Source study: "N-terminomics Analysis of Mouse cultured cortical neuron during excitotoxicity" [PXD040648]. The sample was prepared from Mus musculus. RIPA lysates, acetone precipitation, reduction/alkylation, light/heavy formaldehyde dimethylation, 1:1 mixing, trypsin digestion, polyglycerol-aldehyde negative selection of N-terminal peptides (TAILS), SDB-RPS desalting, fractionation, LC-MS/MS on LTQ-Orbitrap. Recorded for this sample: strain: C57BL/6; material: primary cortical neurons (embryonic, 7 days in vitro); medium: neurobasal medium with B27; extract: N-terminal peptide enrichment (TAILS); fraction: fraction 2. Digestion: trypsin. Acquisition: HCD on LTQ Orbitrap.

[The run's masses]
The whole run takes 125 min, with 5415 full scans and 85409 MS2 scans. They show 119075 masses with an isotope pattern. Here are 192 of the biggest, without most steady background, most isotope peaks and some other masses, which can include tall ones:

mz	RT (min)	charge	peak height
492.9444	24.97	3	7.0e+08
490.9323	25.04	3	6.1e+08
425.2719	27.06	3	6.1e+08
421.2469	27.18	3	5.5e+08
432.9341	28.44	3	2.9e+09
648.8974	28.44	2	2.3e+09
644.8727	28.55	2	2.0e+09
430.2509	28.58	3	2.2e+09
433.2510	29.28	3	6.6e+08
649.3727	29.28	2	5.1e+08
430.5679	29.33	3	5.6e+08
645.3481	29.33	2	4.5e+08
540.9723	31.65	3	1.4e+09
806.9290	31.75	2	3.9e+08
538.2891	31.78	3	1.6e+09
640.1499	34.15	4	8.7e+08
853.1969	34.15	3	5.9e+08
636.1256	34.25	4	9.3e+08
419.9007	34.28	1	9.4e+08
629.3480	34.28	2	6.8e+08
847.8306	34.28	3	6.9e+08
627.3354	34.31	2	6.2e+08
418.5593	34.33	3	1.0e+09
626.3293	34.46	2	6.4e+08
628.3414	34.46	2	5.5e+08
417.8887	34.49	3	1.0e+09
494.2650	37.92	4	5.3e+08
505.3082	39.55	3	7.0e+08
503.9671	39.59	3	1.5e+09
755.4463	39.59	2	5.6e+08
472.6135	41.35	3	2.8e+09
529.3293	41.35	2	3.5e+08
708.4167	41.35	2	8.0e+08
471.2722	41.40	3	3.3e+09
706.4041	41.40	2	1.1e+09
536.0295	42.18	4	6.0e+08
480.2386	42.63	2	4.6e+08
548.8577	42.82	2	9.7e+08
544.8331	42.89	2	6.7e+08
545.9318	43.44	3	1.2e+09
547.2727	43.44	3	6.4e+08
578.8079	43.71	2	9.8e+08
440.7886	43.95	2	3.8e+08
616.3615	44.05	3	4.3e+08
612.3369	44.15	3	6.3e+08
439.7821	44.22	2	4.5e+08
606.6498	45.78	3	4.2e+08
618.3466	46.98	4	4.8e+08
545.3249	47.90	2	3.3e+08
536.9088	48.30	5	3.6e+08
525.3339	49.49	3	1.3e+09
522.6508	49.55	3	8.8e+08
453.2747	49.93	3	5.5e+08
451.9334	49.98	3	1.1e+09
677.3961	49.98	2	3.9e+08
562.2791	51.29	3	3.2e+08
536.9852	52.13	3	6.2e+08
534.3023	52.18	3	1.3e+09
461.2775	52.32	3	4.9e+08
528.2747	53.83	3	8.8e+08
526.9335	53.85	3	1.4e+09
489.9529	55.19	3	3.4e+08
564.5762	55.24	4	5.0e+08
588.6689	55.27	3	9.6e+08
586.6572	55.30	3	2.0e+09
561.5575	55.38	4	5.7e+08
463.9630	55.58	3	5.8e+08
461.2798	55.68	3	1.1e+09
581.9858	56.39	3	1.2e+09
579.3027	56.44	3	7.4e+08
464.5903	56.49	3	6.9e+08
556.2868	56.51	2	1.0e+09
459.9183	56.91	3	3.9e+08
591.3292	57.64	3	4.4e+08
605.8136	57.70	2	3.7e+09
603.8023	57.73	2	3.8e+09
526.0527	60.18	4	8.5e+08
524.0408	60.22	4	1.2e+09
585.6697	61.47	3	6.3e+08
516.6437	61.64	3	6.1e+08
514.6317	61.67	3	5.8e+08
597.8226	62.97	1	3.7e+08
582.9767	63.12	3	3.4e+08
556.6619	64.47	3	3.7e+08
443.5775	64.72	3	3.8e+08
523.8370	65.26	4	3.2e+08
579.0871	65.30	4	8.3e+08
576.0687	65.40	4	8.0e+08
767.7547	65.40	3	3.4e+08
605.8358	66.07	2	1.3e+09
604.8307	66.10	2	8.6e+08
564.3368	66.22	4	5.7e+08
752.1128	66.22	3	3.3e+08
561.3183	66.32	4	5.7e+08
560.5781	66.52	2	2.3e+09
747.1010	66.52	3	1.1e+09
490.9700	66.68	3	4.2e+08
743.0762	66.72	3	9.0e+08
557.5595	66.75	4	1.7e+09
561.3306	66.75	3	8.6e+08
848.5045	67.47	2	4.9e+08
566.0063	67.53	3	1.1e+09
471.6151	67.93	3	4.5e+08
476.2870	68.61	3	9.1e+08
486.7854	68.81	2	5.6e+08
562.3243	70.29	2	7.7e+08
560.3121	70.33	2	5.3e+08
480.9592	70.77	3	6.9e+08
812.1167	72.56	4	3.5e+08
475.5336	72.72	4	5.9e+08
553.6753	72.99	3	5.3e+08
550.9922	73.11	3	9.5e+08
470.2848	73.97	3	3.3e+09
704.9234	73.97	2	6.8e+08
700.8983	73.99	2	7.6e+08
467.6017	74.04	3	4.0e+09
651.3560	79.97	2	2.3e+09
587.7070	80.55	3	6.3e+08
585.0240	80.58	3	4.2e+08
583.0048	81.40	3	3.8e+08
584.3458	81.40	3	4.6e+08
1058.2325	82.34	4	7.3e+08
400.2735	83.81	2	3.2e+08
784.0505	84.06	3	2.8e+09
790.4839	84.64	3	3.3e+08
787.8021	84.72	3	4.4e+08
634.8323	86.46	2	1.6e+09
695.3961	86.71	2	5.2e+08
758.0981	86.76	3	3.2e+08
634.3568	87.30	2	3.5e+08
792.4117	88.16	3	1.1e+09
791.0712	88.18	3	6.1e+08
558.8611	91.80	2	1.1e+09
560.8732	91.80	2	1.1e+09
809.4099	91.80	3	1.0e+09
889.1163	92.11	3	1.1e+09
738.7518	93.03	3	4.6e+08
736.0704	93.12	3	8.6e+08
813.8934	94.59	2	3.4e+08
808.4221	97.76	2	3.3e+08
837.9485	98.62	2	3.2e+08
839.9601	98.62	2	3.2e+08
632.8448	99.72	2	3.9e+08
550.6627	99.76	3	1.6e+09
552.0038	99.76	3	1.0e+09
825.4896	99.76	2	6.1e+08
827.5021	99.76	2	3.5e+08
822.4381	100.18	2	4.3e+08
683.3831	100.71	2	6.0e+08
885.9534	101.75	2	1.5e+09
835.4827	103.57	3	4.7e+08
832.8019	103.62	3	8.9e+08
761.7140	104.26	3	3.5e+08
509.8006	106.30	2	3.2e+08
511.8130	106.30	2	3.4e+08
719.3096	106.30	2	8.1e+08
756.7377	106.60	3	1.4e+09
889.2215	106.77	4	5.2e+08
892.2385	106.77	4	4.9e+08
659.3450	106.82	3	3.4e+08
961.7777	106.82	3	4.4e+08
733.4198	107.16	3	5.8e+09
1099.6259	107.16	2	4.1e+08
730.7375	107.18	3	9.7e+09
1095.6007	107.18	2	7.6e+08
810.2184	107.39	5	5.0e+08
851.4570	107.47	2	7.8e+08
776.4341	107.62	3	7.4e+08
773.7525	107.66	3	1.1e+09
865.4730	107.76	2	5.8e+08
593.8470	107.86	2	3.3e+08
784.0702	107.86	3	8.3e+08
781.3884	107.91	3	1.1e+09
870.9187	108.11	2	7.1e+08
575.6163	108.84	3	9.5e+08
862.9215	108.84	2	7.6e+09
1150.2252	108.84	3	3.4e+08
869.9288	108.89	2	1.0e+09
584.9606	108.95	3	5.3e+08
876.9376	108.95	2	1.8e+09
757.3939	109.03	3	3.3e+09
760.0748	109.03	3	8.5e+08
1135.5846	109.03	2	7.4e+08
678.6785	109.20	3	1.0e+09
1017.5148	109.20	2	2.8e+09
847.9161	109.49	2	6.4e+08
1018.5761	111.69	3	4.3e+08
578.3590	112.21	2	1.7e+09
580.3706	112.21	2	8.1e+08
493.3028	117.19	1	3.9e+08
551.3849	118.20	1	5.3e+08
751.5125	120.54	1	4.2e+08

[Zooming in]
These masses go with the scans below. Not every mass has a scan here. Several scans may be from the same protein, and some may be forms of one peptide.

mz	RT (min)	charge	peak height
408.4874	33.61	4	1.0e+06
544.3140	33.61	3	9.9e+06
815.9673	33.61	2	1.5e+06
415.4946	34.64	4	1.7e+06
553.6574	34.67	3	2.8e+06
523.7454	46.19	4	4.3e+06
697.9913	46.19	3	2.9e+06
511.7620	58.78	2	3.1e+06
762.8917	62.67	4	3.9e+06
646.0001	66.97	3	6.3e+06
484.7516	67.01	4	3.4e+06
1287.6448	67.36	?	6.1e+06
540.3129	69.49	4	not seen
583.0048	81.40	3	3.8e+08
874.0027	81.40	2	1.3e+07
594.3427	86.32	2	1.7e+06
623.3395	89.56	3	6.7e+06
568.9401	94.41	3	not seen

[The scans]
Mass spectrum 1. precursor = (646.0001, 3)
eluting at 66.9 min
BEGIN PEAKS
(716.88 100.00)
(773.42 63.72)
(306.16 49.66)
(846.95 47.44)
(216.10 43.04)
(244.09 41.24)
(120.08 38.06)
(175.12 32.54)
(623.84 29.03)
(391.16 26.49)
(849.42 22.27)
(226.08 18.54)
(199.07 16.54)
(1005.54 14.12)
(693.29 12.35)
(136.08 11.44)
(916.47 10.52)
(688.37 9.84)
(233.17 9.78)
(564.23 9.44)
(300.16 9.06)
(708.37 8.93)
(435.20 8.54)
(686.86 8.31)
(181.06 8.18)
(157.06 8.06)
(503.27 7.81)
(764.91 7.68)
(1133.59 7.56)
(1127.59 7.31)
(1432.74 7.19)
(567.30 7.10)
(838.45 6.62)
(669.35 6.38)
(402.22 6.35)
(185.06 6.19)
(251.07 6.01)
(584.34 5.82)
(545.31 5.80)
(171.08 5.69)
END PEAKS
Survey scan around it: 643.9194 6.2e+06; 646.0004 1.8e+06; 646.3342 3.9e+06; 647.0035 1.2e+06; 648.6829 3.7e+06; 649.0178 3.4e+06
Putative peptide: NEFLGELQK[Dimethyl]K[Dimethyl]EEEMR
P(correct): 0.90
From: Septin-11 (Septin11, Q8C1B7) (or a close relative)
Peak assignments:
BEGIN PEAKS
(716.88 100.00) (y11++)
(773.42 63.72) (y12++)
(306.16 49.66) (y2+)
(846.95 47.44) (y13++)
(216.10 43.04) (a2+)
(244.09 41.24) (b2+)
(120.08 38.06) (imm F)
(175.12 32.54) (y1+)
(623.84 29.03) (y9++)
(391.16 26.49) (b3+)
(849.42 22.27) (y6+)
(226.08 18.54) (b2-H2O+)
(199.07 16.54) (none)
(1005.54 14.12) (y7+)
(693.29 12.35) (y5+)
(136.08 11.44) (none)
(916.47 10.52) (none)
(688.37 9.84) (y10++)
(233.17 9.78) (none)
(564.23 9.44) (none)
(300.16 9.06) (internal LGE)
(708.37 8.93) (y11-NH3++)
(435.20 8.54) (y3+)
(686.86 8.31) (none)
(181.06 8.18) (none)
(157.06 8.06) (none)
(503.27 7.81) (y7++)
(764.91 7.68) (y12-NH3++)
(1133.59 7.56) (none)
(1127.59 7.31) (none)
(1432.74 7.19) (y11+)
(567.30 7.10) (y8++)
(838.45 6.62) (y13-NH3++)
(669.35 6.38) (none)
(402.22 6.35) (none)
(185.06 6.19) (none)
(251.07 6.01) (none)
(584.34 5.82) (none)
(545.31 5.80) (none)
(171.08 5.69) (none)
END PEAKS

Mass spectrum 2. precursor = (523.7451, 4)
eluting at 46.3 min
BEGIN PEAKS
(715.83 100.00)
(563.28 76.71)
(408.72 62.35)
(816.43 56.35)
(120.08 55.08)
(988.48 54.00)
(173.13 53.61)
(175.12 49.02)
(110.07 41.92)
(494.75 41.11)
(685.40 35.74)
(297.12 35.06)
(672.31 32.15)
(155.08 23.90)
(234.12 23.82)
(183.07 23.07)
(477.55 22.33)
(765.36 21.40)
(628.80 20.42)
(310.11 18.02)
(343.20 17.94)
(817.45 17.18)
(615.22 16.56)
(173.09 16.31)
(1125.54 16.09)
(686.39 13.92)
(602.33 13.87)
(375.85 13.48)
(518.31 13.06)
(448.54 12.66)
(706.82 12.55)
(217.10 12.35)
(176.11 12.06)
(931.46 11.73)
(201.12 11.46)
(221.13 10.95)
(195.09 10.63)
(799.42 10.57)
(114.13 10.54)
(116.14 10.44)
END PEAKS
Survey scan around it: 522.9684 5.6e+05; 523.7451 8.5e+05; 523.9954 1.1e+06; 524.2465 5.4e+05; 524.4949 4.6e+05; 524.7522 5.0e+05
Putative peptide: EANFTVSSMHGDMPQK[Dimethyl]ER
P(correct): 0.85
Other possibilities: another sequence or form [0.15]
From: Eukaryotic initiation factor 4A-III (Eif4a3, Q91VC3)
Peak assignments:
BEGIN PEAKS
(715.83 100.00) (y12++)
(563.28 76.71) (y9++)
(408.72 62.35) (y6++)
(816.43 56.35) (y6+)
(120.08 55.08) (imm F)
(988.48 54.00) (y8+)
(173.13 53.61) (internal TV-CO)
(175.12 49.02) (y1+)
(110.07 41.92) (imm H)
(494.75 41.11) (y8++)
(685.40 35.74) (y5+)
(297.12 35.06) (b3-H2O+)
(672.31 32.15) (y11++)
(155.08 23.90) (none)
(234.12 23.82) (none)
(183.07 23.07) (b2-H2O+)
(477.55 22.33) (y12+++)
(765.36 21.40) (y13++)
(628.80 20.42) (y10++)
(310.11 18.02) (internal HGD)
(343.20 17.94) (y5++)
(817.45 17.18) (none)
(615.22 16.56) (none)
(173.09 16.31) (a2+)
(1125.54 16.09) (y9+)
(686.39 13.92) (none)
(602.33 13.87) (none)
(375.85 13.48) (y9+++)
(518.31 13.06) (none)
(448.54 12.66) (y11+++)
(706.82 12.55) (y12-H2O++)
(217.10 12.35) (none)
(176.11 12.06) (none)
(931.46 11.73) (y7+)
(201.12 11.46) (internal TV)
(221.13 10.95) (none)
(195.09 10.63) (internal HG)
(799.42 10.57) (y6-NH3+)
(114.13 10.54) (none)
(116.14 10.44) (none)
END PEAKS

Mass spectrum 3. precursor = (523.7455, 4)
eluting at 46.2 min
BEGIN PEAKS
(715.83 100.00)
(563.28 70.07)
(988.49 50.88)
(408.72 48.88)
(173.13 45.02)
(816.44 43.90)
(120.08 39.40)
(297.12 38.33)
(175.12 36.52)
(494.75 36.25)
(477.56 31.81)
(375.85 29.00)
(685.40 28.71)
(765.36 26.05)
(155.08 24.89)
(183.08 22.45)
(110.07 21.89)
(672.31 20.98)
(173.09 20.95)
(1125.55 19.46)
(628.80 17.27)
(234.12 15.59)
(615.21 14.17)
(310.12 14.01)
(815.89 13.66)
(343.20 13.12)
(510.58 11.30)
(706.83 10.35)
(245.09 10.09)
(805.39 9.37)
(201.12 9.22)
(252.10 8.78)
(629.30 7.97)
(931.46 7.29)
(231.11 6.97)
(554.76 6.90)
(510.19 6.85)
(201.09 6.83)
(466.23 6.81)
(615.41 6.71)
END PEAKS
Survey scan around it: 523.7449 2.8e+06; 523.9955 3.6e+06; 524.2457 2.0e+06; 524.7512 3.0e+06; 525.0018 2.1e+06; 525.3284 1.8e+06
The same precursor as scan 2 and at about the same time. Shared peaks include scan 2's y9+, y9++, y9+++, y10++, y11++, y12++, y12+++ and y13++.
Putative peptide: EANFTVSSMHGDMPQK[Dimethyl]ER
P(correct): 0.85
Other possibilities: another sequence or form [0.15]
From: Eukaryotic initiation factor 4A-III (Eif4a3, Q91VC3)
Peak assignments:
BEGIN PEAKS
(715.83 100.00) (y12++)
(563.28 70.07) (y9++)
(988.49 50.88) (y8+)
(408.72 48.88) (y6++)
(173.13 45.02) (internal TV-CO)
(816.44 43.90) (y6+)
(120.08 39.40) (imm F)
(297.12 38.33) (b3-H2O+)
(175.12 36.52) (y1+)
(494.75 36.25) (y8++)
(477.56 31.81) (y12+++)
(375.85 29.00) (y9+++)
(685.40 28.71) (y5+)
(765.36 26.05) (y13++)
(155.08 24.89) (none)
(183.08 22.45) (b2-H2O+)
(110.07 21.89) (imm H)
(672.31 20.98) (y11++)
(173.09 20.95) (a2+)
(1125.55 19.46) (y9+)
(628.80 17.27) (y10++)
(234.12 15.59) (none)
(615.21 14.17) (none)
(310.12 14.01) (internal HGD)
(815.89 13.66) (y14++)
(343.20 13.12) (y5++)
(510.58 11.30) (y13+++)
(706.83 10.35) (y12-H2O++)
(245.09 10.09) (none)
(805.39 9.37) (none)
(201.12 9.22) (internal TV)
(252.10 8.78) (none)
(629.30 7.97) (none)
(931.46 7.29) (y7+)
(231.11 6.97) (none)
(554.76 6.90) (y9-NH3++)
(510.19 6.85) (none)
(201.09 6.83) (b2+)
(466.23 6.81) (none)
(615.41 6.71) (none)
END PEAKS

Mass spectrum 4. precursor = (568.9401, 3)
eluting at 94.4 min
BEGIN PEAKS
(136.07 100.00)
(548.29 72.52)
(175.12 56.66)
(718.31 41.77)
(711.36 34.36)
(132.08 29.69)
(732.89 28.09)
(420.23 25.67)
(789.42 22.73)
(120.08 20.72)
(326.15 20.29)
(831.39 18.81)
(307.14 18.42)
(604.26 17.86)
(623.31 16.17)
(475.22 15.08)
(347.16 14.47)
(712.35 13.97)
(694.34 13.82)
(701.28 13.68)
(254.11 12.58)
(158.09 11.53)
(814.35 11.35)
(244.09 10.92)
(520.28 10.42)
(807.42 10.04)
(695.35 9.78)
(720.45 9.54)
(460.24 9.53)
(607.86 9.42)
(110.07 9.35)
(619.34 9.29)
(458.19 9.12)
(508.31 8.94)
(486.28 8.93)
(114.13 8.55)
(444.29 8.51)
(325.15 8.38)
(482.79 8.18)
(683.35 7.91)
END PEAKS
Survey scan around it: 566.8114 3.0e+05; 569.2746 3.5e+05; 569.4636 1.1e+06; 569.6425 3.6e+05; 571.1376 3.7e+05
Putative peptide: [Dimethyl]-MFLQYYLNEQGDR
P(correct): 0.90
From: H/ACA ribonucleoprotein complex subunit 3 (Nop10, Q9CQS2)
Peak assignments:
BEGIN PEAKS
(136.07 100.00) (imm Y)
(548.29 72.52) (b4+)
(175.12 56.66) (y1+)
(718.31 41.77) (y6+)
(711.36 34.36) (b5+)
(132.08 29.69) (a1+)
(732.89 28.09) (none)
(420.23 25.67) (b3+)
(789.42 22.73) (none)
(120.08 20.72) (imm F)
(326.15 20.29) (none)
(831.39 18.81) (y7+)
(307.14 18.42) (b2+)
(604.26 17.86) (y5+)
(623.31 16.17) (none)
(475.22 15.08) (y4+)
(347.16 14.47) (y3+)
(712.35 13.97) (none)
(694.34 13.82) (b5-NH3+)
(701.28 13.68) (y6-NH3+)
(254.11 12.58) (none)
(158.09 11.53) (y1-NH3+)
(814.35 11.35) (y7-NH3+)
(244.09 10.92) (internal NE)
(520.28 10.42) (none)
(807.42 10.04) (none)
(695.35 9.78) (none)
(720.45 9.54) (none)
(460.24 9.53) (none)
(607.86 9.42) (none)
(110.07 9.35) (none)
(619.34 9.29) (none)
(458.19 9.12) (none)
(508.31 8.94) (none)
(486.28 8.93) (none)
(114.13 8.55) (none)
(444.29 8.51) (none)
(325.15 8.38) (none)
(482.79 8.18) (none)
(683.35 7.91) (a5+)
END PEAKS

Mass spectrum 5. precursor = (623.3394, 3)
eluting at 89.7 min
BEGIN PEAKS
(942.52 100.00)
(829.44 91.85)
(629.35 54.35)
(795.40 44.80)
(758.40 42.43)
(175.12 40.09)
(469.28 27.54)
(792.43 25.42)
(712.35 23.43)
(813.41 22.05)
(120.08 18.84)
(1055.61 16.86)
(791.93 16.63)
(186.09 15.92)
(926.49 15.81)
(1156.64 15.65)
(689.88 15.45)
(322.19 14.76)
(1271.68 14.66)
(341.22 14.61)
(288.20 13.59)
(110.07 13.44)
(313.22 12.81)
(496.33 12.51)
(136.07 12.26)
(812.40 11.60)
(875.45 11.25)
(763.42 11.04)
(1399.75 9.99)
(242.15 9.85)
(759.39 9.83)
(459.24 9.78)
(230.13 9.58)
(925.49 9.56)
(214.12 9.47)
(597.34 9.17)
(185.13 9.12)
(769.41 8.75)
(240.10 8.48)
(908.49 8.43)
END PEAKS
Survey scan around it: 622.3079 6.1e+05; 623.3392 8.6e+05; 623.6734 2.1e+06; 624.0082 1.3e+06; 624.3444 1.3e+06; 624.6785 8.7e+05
Putative peptide: none found

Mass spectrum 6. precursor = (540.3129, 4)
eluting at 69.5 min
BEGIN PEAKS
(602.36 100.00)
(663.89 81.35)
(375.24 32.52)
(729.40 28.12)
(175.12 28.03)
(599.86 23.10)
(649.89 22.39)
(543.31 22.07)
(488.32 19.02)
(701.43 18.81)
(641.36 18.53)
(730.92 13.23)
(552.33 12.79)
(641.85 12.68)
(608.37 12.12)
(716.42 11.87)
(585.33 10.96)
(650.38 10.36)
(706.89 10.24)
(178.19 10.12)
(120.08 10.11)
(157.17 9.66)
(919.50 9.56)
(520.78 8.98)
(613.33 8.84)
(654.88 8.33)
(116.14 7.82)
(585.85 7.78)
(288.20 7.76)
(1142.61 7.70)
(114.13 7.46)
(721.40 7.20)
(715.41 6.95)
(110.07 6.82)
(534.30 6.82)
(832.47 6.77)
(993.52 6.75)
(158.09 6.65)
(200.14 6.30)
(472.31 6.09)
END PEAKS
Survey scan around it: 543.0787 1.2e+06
Putative peptide: [Dimethyl]-K[Dimethyl]ISSPTGSK[Dimethyl]DLQMVNISLR
P(correct): 0.90
From: Prohibitin-2 (Phb2, O35129)
Peak assignments:
BEGIN PEAKS
(602.36 100.00) (y5+)
(663.89 81.35) (b12++)
(375.24 32.52) (y3+)
(729.40 28.12) (b13++)
(175.12 28.03) (y1+)
(599.86 23.10) (b11++)
(649.89 22.39) (none)
(543.31 22.07) (b10++)
(488.32 19.02) (y4+)
(701.43 18.81) (y6+)
(641.36 18.53) (none)
(730.92 13.23) (none)
(552.33 12.79) (b5-NH3+)
(641.85 12.68) (none)
(608.37 12.12) (none)
(716.42 11.87) (none)
(585.33 10.96) (y5-NH3+)
(650.38 10.36) (none)
(706.89 10.24) (none)
(178.19 10.12) (none)
(120.08 10.11) (none)
(157.17 9.66) (a1+)
(919.50 9.56) (none)
(520.78 8.98) (none)
(613.33 8.84) (none)
(654.88 8.33) (b12-H2O++)
(116.14 7.82) (none)
(585.85 7.78) (none)
(288.20 7.76) (y2+)
(1142.61 7.70) (none)
(114.13 7.46) (none)
(721.40 7.20) (none)
(715.41 6.95) (none)
(110.07 6.82) (none)
(534.30 6.82) (none)
(832.47 6.77) (y7+)
(993.52 6.75) (none)
(158.09 6.65) (y1-NH3+)
(200.14 6.30) (none)
(472.31 6.09) (b4+)
END PEAKS

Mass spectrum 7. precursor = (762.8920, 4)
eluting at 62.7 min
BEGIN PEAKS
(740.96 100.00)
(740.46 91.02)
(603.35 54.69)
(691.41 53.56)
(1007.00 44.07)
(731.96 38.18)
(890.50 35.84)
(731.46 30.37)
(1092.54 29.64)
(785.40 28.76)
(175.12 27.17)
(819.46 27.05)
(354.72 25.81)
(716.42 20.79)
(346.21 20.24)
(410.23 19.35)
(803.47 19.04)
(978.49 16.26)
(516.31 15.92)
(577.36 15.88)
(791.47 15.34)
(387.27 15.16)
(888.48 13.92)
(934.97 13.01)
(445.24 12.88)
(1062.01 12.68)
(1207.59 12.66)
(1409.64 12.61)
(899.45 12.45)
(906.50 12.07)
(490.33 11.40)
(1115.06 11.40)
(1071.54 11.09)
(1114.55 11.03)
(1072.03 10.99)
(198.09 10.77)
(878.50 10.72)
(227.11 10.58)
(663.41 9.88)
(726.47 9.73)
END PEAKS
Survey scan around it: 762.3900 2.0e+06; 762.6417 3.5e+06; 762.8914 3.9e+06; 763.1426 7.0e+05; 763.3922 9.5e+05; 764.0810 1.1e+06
Putative peptide: M[Oxidation]VEARLAHQVMVRGVDFVSSAHVSHLR as its M+1 isotope
P(correct): 0.15
Other possibilities: MVEARLAHQVM[Oxidation]VRGVDFVSSAHVSHLR as its M+1 isotope [0.10]; another sequence or form [0.75]
Positional isomers that this scan does not fully resolve.
From: Transmembrane protein 53 (Tmem53, Q9D0Z3), if the peptide is right
Peak assignments for the first candidate:
BEGIN PEAKS
(740.96 100.00) (none)
(740.46 91.02) (none)
(603.35 54.69) (none)
(691.41 53.56) (none)
(1007.00 44.07) (none)
(731.96 38.18) (none)
(890.50 35.84) (none)
(731.46 30.37) (none)
(1092.54 29.64) (none)
(785.40 28.76) (none)
(175.12 27.17) (y1+)
(819.46 27.05) (y7+)
(354.72 25.81) (none)
(716.42 20.79) (none)
(346.21 20.24) (none)
(410.23 19.35) (y7++)
(803.47 19.04) (none)
(978.49 16.26) (b17++)
(516.31 15.92) (none)
(577.36 15.88) (none)
(791.47 15.34) (none)
(387.27 15.16) (none)
(888.48 13.92) (y8-H2O+)
(934.97 13.01) (none)
(445.24 12.88) (y8-NH3++)
(1062.01 12.68) (none)
(1207.59 12.66) (none)
(1409.64 12.61) (none)
(899.45 12.45) (none)
(906.50 12.07) (y8+)
(490.33 11.40) (none)
(1115.06 11.40) (b20++)
(1071.54 11.09) (b19++)
(1114.55 11.03) (none)
(1072.03 10.99) (none)
(198.09 10.77) (none)
(878.50 10.72) (none)
(227.11 10.58) (none)
(663.41 9.88) (none)
(726.47 9.73) (none)
END PEAKS

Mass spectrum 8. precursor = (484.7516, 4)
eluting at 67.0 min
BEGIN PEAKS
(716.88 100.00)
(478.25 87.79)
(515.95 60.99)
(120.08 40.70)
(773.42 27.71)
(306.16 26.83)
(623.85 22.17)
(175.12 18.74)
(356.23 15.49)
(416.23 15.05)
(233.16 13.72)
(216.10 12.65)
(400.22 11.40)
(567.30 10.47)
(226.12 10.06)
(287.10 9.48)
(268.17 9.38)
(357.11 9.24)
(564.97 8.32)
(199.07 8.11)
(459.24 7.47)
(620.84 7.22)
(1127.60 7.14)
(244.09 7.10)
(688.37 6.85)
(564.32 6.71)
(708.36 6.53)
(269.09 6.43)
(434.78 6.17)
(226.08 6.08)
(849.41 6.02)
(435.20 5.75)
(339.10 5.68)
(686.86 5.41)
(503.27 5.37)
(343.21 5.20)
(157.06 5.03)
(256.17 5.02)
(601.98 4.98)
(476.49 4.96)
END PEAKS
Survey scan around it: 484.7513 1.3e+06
Same neutral mass as scan 1, in a different charge state and at about the same time. Recurring here: that scan's y3+, y6+, y7++, y8++, y9++, y10++, y11++ and y12++.
Putative peptide: NEFLGELQK[Dimethyl]K[Dimethyl]EEEMR
P(correct): 0.90
From: Septin-11 (Septin11, Q8C1B7) (or a close relative)
Peak assignments:
BEGIN PEAKS
(716.88 100.00) (y11++)
(478.25 87.79) (y11+++)
(515.95 60.99) (y12+++)
(120.08 40.70) (imm F)
(773.42 27.71) (y12++)
(306.16 26.83) (y2+)
(623.85 22.17) (y9++)
(175.12 18.74) (y1+)
(356.23 15.49) (none)
(416.23 15.05) (y9+++)
(233.16 13.72) (none)
(216.10 12.65) (a2+)
(400.22 11.40) (none)
(567.30 10.47) (y8++)
(226.12 10.06) (none)
(287.10 9.48) (none)
(268.17 9.38) (none)
(357.11 9.24) (none)
(564.97 8.32) (y13+++)
(199.07 8.11) (none)
(459.24 7.47) (y10+++)
(620.84 7.22) (none)
(1127.60 7.14) (none)
(244.09 7.10) (b2+)
(688.37 6.85) (y10++)
(564.32 6.71) (none)
(708.36 6.53) (y11-NH3++)
(269.09 6.43) (none)
(434.78 6.17) (none)
(226.08 6.08) (b2-H2O+)
(849.41 6.02) (y6+)
(435.20 5.75) (y3+)
(339.10 5.68) (none)
(686.86 5.41) (none)
(503.27 5.37) (y7++)
(343.21 5.20) (none)
(157.06 5.03) (none)
(256.17 5.02) (none)
(601.98 4.98) (none)
(476.49 4.96) (none)
END PEAKS

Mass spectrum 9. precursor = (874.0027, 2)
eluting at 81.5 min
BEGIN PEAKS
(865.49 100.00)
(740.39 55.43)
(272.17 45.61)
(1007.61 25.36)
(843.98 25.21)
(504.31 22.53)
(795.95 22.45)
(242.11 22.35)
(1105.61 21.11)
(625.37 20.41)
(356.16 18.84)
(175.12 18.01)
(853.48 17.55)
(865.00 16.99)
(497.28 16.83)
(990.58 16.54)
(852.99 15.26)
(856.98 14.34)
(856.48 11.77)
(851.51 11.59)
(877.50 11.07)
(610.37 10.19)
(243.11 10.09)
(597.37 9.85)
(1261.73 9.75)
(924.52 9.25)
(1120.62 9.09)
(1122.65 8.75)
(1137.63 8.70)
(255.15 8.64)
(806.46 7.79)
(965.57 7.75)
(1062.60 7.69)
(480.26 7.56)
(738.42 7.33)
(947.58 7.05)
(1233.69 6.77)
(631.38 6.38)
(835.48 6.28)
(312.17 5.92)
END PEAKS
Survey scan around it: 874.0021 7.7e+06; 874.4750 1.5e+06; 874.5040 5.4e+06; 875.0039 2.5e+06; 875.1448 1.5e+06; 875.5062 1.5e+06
Putative peptide: AQNLK[Butyryl]DLAGRLPAGPR
P(correct): 0.90
From: Prohibitin-2 (Phb2, O35129)
Peak assignments:
BEGIN PEAKS
(865.49 100.00) (p-NH3++)
(740.39 55.43) (b6+)
(272.17 45.61) (y2+)
(1007.61 25.36) (y10+)
(843.98 25.21) (none)
(504.31 22.53) (y10++)
(795.95 22.45) (none)
(242.11 22.35) (none)
(1105.61 21.11) (y11-NH3+)
(625.37 20.41) (b5+)
(356.16 18.84) (none)
(175.12 18.01) (y1+)
(853.48 17.55) (b7+)
(865.00 16.99) (p-H2O++)
(497.28 16.83) (y5+)
(990.58 16.54) (y10-NH3+)
(852.99 15.26) (none)
(856.98 14.34) (none)
(856.48 11.77) (none)
(851.51 11.59) (none)
(877.50 11.07) (y9-NH3+)
(610.37 10.19) (y6+)
(243.11 10.09) (internal QN)
(597.37 9.85) (a5+)
(1261.73 9.75) (none)
(924.52 9.25) (b8+)
(1120.62 9.09) (b10-NH3+)
(1122.65 8.75) (none)
(1137.63 8.70) (b10+)
(255.15 8.64) (y2-NH3+)
(806.46 7.79) (y8-NH3+)
(965.57 7.75) (none)
(1062.60 7.69) (none)
(480.26 7.56) (y5-NH3+)
(738.42 7.33) (b14++)
(947.58 7.05) (none)
(1233.69 6.77) (b11-NH3+)
(631.38 6.38) (none)
(835.48 6.28) (b7-H2O+)
(312.17 5.92) (y3-NH3+)
END PEAKS

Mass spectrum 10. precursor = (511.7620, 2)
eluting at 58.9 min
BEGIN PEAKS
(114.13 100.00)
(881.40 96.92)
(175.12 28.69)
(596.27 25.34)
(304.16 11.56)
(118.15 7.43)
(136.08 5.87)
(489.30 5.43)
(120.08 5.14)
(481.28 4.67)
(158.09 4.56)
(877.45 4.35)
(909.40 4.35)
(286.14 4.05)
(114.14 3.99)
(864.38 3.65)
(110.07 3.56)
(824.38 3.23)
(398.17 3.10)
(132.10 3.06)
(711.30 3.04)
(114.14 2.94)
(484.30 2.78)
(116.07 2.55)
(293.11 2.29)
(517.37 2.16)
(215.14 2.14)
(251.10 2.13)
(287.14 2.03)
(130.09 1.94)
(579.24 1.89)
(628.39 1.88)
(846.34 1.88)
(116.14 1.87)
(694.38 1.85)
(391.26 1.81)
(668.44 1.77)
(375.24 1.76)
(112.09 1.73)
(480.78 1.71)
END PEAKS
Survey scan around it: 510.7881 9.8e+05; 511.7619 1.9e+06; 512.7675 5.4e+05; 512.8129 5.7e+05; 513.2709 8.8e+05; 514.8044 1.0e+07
Putative peptide: [Dimethyl]-LGLDYEER
P(correct): 0.90
From: Prohibitin-2 (Phb2, O35129)
Peak assignments:
BEGIN PEAKS
(114.13 100.00) (a1+)
(881.40 96.92) (y7+)
(175.12 28.69) (y1+)
(596.27 25.34) (y4+)
(304.16 11.56) (y2+)
(118.15 7.43) (none)
(136.08 5.87) (imm Y)
(489.30 5.43) (none)
(120.08 5.14) (none)
(481.28 4.67) (none)
(158.09 4.56) (y1-NH3+)
(877.45 4.35) (none)
(909.40 4.35) (none)
(286.14 4.05) (internal GLD)
(114.14 3.99) (none)
(864.38 3.65) (y7-NH3+)
(110.07 3.56) (none)
(824.38 3.23) (y6+)
(398.17 3.10) (none)
(132.10 3.06) (none)
(711.30 3.04) (y5+)
(114.14 2.94) (none)
(484.30 2.78) (none)
(116.07 2.55) (none)
(293.11 2.29) (internal YE)
(517.37 2.16) (none)
(215.14 2.14) (none)
(251.10 2.13) (none)
(287.14 2.03) (y2-NH3+)
(130.09 1.94) (none)
(579.24 1.89) (y4-NH3+)
(628.39 1.88) (none)
(846.34 1.88) (none)
(116.14 1.87) (none)
(694.38 1.85) (none)
(391.26 1.81) (none)
(668.44 1.77) (none)
(375.24 1.76) (none)
(112.09 1.73) (imm R-NH3)
(480.78 1.71) (none)
END PEAKS

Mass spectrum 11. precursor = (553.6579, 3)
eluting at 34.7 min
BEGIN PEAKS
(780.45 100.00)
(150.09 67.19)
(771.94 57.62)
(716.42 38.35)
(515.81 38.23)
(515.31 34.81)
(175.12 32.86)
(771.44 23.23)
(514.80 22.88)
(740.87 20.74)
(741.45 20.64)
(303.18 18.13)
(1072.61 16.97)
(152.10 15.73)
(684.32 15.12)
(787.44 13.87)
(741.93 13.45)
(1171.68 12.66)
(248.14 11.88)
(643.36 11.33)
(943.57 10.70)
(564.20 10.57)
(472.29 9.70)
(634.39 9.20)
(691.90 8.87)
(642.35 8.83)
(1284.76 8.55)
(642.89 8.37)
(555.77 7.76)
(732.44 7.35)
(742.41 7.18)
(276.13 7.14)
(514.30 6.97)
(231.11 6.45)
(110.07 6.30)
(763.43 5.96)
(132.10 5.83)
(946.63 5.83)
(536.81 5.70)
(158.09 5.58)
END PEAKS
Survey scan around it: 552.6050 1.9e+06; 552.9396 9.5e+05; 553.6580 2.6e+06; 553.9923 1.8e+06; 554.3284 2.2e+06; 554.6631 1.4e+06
Putative peptide: [Dimethyl]-AQFLVEK[Dimethyl]AK[Dimethyl]QEQR
P(correct): 0.90
From: Prohibitin-2 (Phb2, O35129)
Peak assignments:
BEGIN PEAKS
(780.45 100.00) (y12++)
(150.09 67.19) (none)
(771.94 57.62) (y12-NH3++)
(716.42 38.35) (y5+)
(515.81 38.23) (none)
(515.31 34.81) (none)
(175.12 32.86) (y1+)
(771.44 23.23) (y12-H2O++)
(514.80 22.88) (none)
(740.87 20.74) (none)
(741.45 20.64) (none)
(303.18 18.13) (y2+)
(1072.61 16.97) (y8+)
(152.10 15.73) (none)
(684.32 15.12) (none)
(787.44 13.87) (y6+)
(741.93 13.45) (none)
(1171.68 12.66) (y9+)
(248.14 11.88) (internal QF-CO)
(643.36 11.33) (none)
(943.57 10.70) (b8+)
(564.20 10.57) (none)
(472.29 9.70) (b8++)
(634.39 9.20) (none)
(691.90 8.87) (none)
(642.35 8.83) (none)
(1284.76 8.55) (y10+)
(642.89 8.37) (y10++)
(555.77 7.76) (none)
(732.44 7.35) (none)
(742.41 7.18) (none)
(276.13 7.14) (internal QF)
(514.30 6.97) (none)
(231.11 6.45) (none)
(110.07 6.30) (none)
(763.43 5.96) (none)
(132.10 5.83) (none)
(946.63 5.83) (none)
(536.81 5.70) (y8++)
(158.09 5.58) (y1-NH3+)
END PEAKS

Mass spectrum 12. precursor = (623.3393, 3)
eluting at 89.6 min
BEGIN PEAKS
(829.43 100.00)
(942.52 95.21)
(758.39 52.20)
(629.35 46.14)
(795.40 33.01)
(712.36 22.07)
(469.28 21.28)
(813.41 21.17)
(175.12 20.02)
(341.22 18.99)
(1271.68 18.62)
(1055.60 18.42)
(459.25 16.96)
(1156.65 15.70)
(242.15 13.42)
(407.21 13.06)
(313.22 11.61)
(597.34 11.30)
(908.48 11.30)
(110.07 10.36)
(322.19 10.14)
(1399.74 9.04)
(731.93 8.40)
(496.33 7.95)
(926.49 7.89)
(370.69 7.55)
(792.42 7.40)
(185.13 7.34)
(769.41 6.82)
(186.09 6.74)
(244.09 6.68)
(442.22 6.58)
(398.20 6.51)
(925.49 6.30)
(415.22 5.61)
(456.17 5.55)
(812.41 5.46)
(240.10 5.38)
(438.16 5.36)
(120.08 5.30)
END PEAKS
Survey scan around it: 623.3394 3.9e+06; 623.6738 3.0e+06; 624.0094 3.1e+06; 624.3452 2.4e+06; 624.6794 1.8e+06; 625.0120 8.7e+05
Putative peptide: unassigned

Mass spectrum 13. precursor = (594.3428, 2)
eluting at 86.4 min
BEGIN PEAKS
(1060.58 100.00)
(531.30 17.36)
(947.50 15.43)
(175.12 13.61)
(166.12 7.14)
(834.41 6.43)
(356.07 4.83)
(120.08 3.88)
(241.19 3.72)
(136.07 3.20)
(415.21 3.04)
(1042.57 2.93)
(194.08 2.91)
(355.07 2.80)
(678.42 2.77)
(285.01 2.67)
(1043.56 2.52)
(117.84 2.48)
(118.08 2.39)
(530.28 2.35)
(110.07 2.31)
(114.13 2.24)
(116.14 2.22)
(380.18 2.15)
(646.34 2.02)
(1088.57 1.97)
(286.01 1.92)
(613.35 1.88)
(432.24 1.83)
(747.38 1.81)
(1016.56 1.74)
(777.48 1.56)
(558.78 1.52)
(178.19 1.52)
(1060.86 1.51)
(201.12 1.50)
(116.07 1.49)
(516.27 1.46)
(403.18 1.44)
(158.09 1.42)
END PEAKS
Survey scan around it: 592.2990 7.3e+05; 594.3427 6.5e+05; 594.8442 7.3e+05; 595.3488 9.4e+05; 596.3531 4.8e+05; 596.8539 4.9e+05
Putative peptide: [Dimethyl]-VLISTDVWAR
P(correct): 0.90
From: Eukaryotic initiation factor 4A-III (Eif4a3, Q91VC3)
Peak assignments:
BEGIN PEAKS
(1060.58 100.00) (y9+)
(531.30 17.36) (y4+)
(947.50 15.43) (y8+)
(175.12 13.61) (y1+)
(166.12 7.14) (none)
(834.41 6.43) (y7+)
(356.07 4.83) (none)
(120.08 3.88) (none)
(241.19 3.72) (b2+)
(136.07 3.20) (none)
(415.21 3.04) (y3-NH3+)
(1042.57 2.93) (y9-H2O+)
(194.08 2.91) (none)
(355.07 2.80) (none)
(678.42 2.77) (none)
(285.01 2.67) (none)
(1043.56 2.52) (y9-NH3+)
(117.84 2.48) (none)
(118.08 2.39) (none)
(530.28 2.35) (none)
(110.07 2.31) (none)
(114.13 2.24) (none)
(116.14 2.22) (none)
(380.18 2.15) (none)
(646.34 2.02) (y5+)
(1088.57 1.97) (none)
(286.01 1.92) (none)
(613.35 1.88) (none)
(432.24 1.83) (y3+)
(747.38 1.81) (y6+)
(1016.56 1.74) (none)
(777.48 1.56) (none)
(558.78 1.52) (none)
(178.19 1.52) (none)
(1060.86 1.51) (none)
(201.12 1.50) (internal IS)
(116.07 1.49) (none)
(516.27 1.46) (none)
(403.18 1.44) (none)
(158.09 1.42) (y1-NH3+)
END PEAKS

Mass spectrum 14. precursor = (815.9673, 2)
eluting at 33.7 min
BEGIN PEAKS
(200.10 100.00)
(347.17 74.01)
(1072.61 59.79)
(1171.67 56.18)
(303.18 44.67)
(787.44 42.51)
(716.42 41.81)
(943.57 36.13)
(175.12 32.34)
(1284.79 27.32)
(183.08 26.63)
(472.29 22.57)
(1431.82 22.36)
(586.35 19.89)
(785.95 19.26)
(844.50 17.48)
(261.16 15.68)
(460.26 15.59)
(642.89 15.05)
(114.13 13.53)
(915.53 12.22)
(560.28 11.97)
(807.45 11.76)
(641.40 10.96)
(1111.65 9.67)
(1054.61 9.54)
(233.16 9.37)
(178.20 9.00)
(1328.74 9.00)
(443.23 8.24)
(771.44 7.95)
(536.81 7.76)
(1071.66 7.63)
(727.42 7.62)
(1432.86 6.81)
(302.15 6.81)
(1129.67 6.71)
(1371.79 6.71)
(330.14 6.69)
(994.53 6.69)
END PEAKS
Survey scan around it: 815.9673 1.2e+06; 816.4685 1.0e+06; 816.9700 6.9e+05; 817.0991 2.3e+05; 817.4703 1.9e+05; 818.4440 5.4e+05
Relative to scan 11, this peptide measures about 28.03 Da lighter. The peaks in common include that scan's y1+, y2+, y5+, y6+, y8+, y8++, y9+ and y10++. Moved by the same mass: scan 11's b8+ to 915.53.
Putative peptide: AQFLVEK[Dimethyl]AK[Dimethyl]QEQR
P(correct): 0.90
From: Prohibitin-2 (Phb2, O35129)
Peak assignments:
BEGIN PEAKS
(200.10 100.00) (b2+)
(347.17 74.01) (b3+)
(1072.61 59.79) (y8+)
(1171.67 56.18) (y9+)
(303.18 44.67) (y2+)
(787.44 42.51) (y6+)
(716.42 41.81) (y5+)
(943.57 36.13) (y7+)
(175.12 32.34) (y1+)
(1284.79 27.32) (none)
(183.08 26.63) (b2-NH3+)
(472.29 22.57) (y7++)
(1431.82 22.36) (y11+)
(586.35 19.89) (y9++)
(785.95 19.26) (none)
(844.50 17.48) (b7+)
(261.16 15.68) (internal FL)
(460.26 15.59) (b4+)
(642.89 15.05) (y10++)
(114.13 13.53) (none)
(915.53 12.22) (b8+)
(560.28 11.97) (y4+)
(807.45 11.76) (p-NH3++)
(641.40 10.96) (none)
(1111.65 9.67) (none)
(1054.61 9.54) (b9-NH3+)
(233.16 9.37) (internal FL-CO)
(178.20 9.00) (none)
(1328.74 9.00) (none)
(443.23 8.24) (b4-NH3+)
(771.44 7.95) (y12-H2O++)
(536.81 7.76) (y8++)
(1071.66 7.63) (b9+)
(727.42 7.62) (none)
(1432.86 6.81) (none)
(302.15 6.81) (none)
(1129.67 6.71) (none)
(1371.79 6.71) (none)
(330.14 6.69) (b3-NH3+)
(994.53 6.69) (none)
END PEAKS

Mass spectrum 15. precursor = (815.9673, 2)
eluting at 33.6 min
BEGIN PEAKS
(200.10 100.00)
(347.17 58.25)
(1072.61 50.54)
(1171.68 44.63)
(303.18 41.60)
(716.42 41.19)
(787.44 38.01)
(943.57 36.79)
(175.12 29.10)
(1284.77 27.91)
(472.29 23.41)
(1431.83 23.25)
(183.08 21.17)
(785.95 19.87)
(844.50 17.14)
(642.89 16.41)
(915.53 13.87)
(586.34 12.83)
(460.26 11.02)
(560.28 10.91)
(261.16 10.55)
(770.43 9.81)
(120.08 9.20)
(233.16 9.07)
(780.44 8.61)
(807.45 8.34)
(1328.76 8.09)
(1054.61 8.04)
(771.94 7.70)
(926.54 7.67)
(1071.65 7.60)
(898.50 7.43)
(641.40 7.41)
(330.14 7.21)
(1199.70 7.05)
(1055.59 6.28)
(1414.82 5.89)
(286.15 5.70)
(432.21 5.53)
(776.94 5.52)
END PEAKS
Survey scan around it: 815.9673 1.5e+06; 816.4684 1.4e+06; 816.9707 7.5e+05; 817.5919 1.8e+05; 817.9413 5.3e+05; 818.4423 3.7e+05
The same precursor as scan 14 and at about the same time. The peaks in common include scan 14's y6+, y7+, y7++, y8+, y9+, y9++, y10++ and y11+.
Putative peptide: AQFLVEK[Dimethyl]AK[Dimethyl]QEQR
P(correct): 0.90
From: Prohibitin-2 (Phb2, O35129)
Peak assignments:
BEGIN PEAKS
(200.10 100.00) (b2+)
(347.17 58.25) (b3+)
(1072.61 50.54) (y8+)
(1171.68 44.63) (y9+)
(303.18 41.60) (y2+)
(716.42 41.19) (none)
(787.44 38.01) (y6+)
(943.57 36.79) (y7+)
(175.12 29.10) (y1+)
(1284.77 27.91) (y10+)
(472.29 23.41) (y7++)
(1431.83 23.25) (y11+)
(183.08 21.17) (b2-NH3+)
(785.95 19.87) (none)
(844.50 17.14) (b7+)
(642.89 16.41) (y10++)
(915.53 13.87) (b8+)
(586.34 12.83) (y9++)
(460.26 11.02) (b4+)
(560.28 10.91) (y4+)
(261.16 10.55) (internal FL)
(770.43 9.81) (none)
(120.08 9.20) (imm F)
(233.16 9.07) (internal FL-CO)
(780.44 8.61) (y12++)
(807.45 8.34) (p-NH3++)
(1328.76 8.09) (b11+)
(1054.61 8.04) (none)
(771.94 7.70) (y12-NH3++)
(926.54 7.67) (y7-NH3+)
(1071.65 7.60) (b9+)
(898.50 7.43) (b8-NH3+)
(641.40 7.41) (none)
(330.14 7.21) (b3-NH3+)
(1199.70 7.05) (b10+)
(1055.59 6.28) (y8-NH3+)
(1414.82 5.89) (y11-NH3+)
(286.15 5.70) (y2-NH3+)
(432.21 5.53) (none)
(776.94 5.52) (none)
END PEAKS

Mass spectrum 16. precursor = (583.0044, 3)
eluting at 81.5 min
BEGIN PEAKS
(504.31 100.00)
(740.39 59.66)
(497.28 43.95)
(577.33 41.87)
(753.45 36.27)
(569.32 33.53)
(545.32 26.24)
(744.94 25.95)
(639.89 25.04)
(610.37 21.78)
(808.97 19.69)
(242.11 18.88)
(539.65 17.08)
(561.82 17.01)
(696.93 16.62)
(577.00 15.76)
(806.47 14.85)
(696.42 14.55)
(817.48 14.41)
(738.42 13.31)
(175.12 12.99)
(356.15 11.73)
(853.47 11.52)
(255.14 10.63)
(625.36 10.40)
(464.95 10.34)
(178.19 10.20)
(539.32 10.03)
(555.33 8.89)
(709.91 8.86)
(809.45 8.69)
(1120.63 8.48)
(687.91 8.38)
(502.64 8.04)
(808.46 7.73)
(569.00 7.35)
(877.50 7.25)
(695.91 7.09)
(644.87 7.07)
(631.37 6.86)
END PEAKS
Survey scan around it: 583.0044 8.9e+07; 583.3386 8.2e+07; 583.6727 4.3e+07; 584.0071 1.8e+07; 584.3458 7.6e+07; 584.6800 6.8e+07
Same neutral mass and time as scan 9, whose b5+, b6+, b7+, b14++, y5+, y6+ and y10++ are here too. So this is probably the same peptide, although on its own this scan gives no match.
Putative peptide: unidentified

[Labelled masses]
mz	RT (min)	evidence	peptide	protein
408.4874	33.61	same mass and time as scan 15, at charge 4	AQFLVEK[Dimethyl]AK[Dimethyl]QEQR	Phb2
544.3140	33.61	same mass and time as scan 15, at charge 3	AQFLVEK[Dimethyl]AK[Dimethyl]QEQR	Phb2
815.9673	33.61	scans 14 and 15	AQFLVEK[Dimethyl]AK[Dimethyl]QEQR	Phb2
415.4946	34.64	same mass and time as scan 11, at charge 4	[Dimethyl]-AQFLVEK[Dimethyl]AK[Dimethyl]QEQR	Phb2
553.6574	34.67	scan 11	[Dimethyl]-AQFLVEK[Dimethyl]AK[Dimethyl]QEQR	Phb2
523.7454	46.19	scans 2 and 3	EANFTVSSMHGDMPQK[Dimethyl]ER	Eif4a3
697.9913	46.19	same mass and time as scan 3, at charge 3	EANFTVSSMHGDMPQK[Dimethyl]ER	Eif4a3
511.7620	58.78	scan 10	[Dimethyl]-LGLDYEER	Phb2
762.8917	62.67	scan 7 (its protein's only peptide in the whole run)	M[Oxidation]VEARLAHQVMVRGVDFVSSAHVSHLR as its M+1 isotope (only a guess)	Tmem53, if the peptide is right (rests on one peptide)
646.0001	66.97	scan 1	NEFLGELQK[Dimethyl]K[Dimethyl]EEEMR	Septin11 (or a close relative)
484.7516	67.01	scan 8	NEFLGELQK[Dimethyl]K[Dimethyl]EEEMR	Septin11 (or a close relative)
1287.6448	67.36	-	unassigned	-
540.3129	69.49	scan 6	[Dimethyl]-K[Dimethyl]ISSPTGSK[Dimethyl]DLQMVNISLR	Phb2
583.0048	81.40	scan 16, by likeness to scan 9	AQNLK[Butyryl]DLAGRLPAGPR	Phb2
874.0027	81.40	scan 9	AQNLK[Butyryl]DLAGRLPAGPR	Phb2
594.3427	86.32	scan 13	[Dimethyl]-VLISTDVWAR	Eif4a3
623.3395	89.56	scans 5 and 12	unassigned	-
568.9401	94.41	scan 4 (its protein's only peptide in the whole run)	[Dimethyl]-MFLQYYLNEQGDR	Nop10 (rests on one peptide)

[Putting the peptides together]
- Scans 2, 3 and 13: 2 peptides of Eukaryotic initiation factor 4A-III (Eif4a3, Q91VC3). These scans cover residues 299-316 and 330-339 of its 411 residues.
- Scans 6, 9, 10, 11, 14 and 15: 4 peptides of Prohibitin-2 (Phb2, O35129). These scans cover residues 2-17, 89-107, 124-131 and 210-222 of its 299 residues.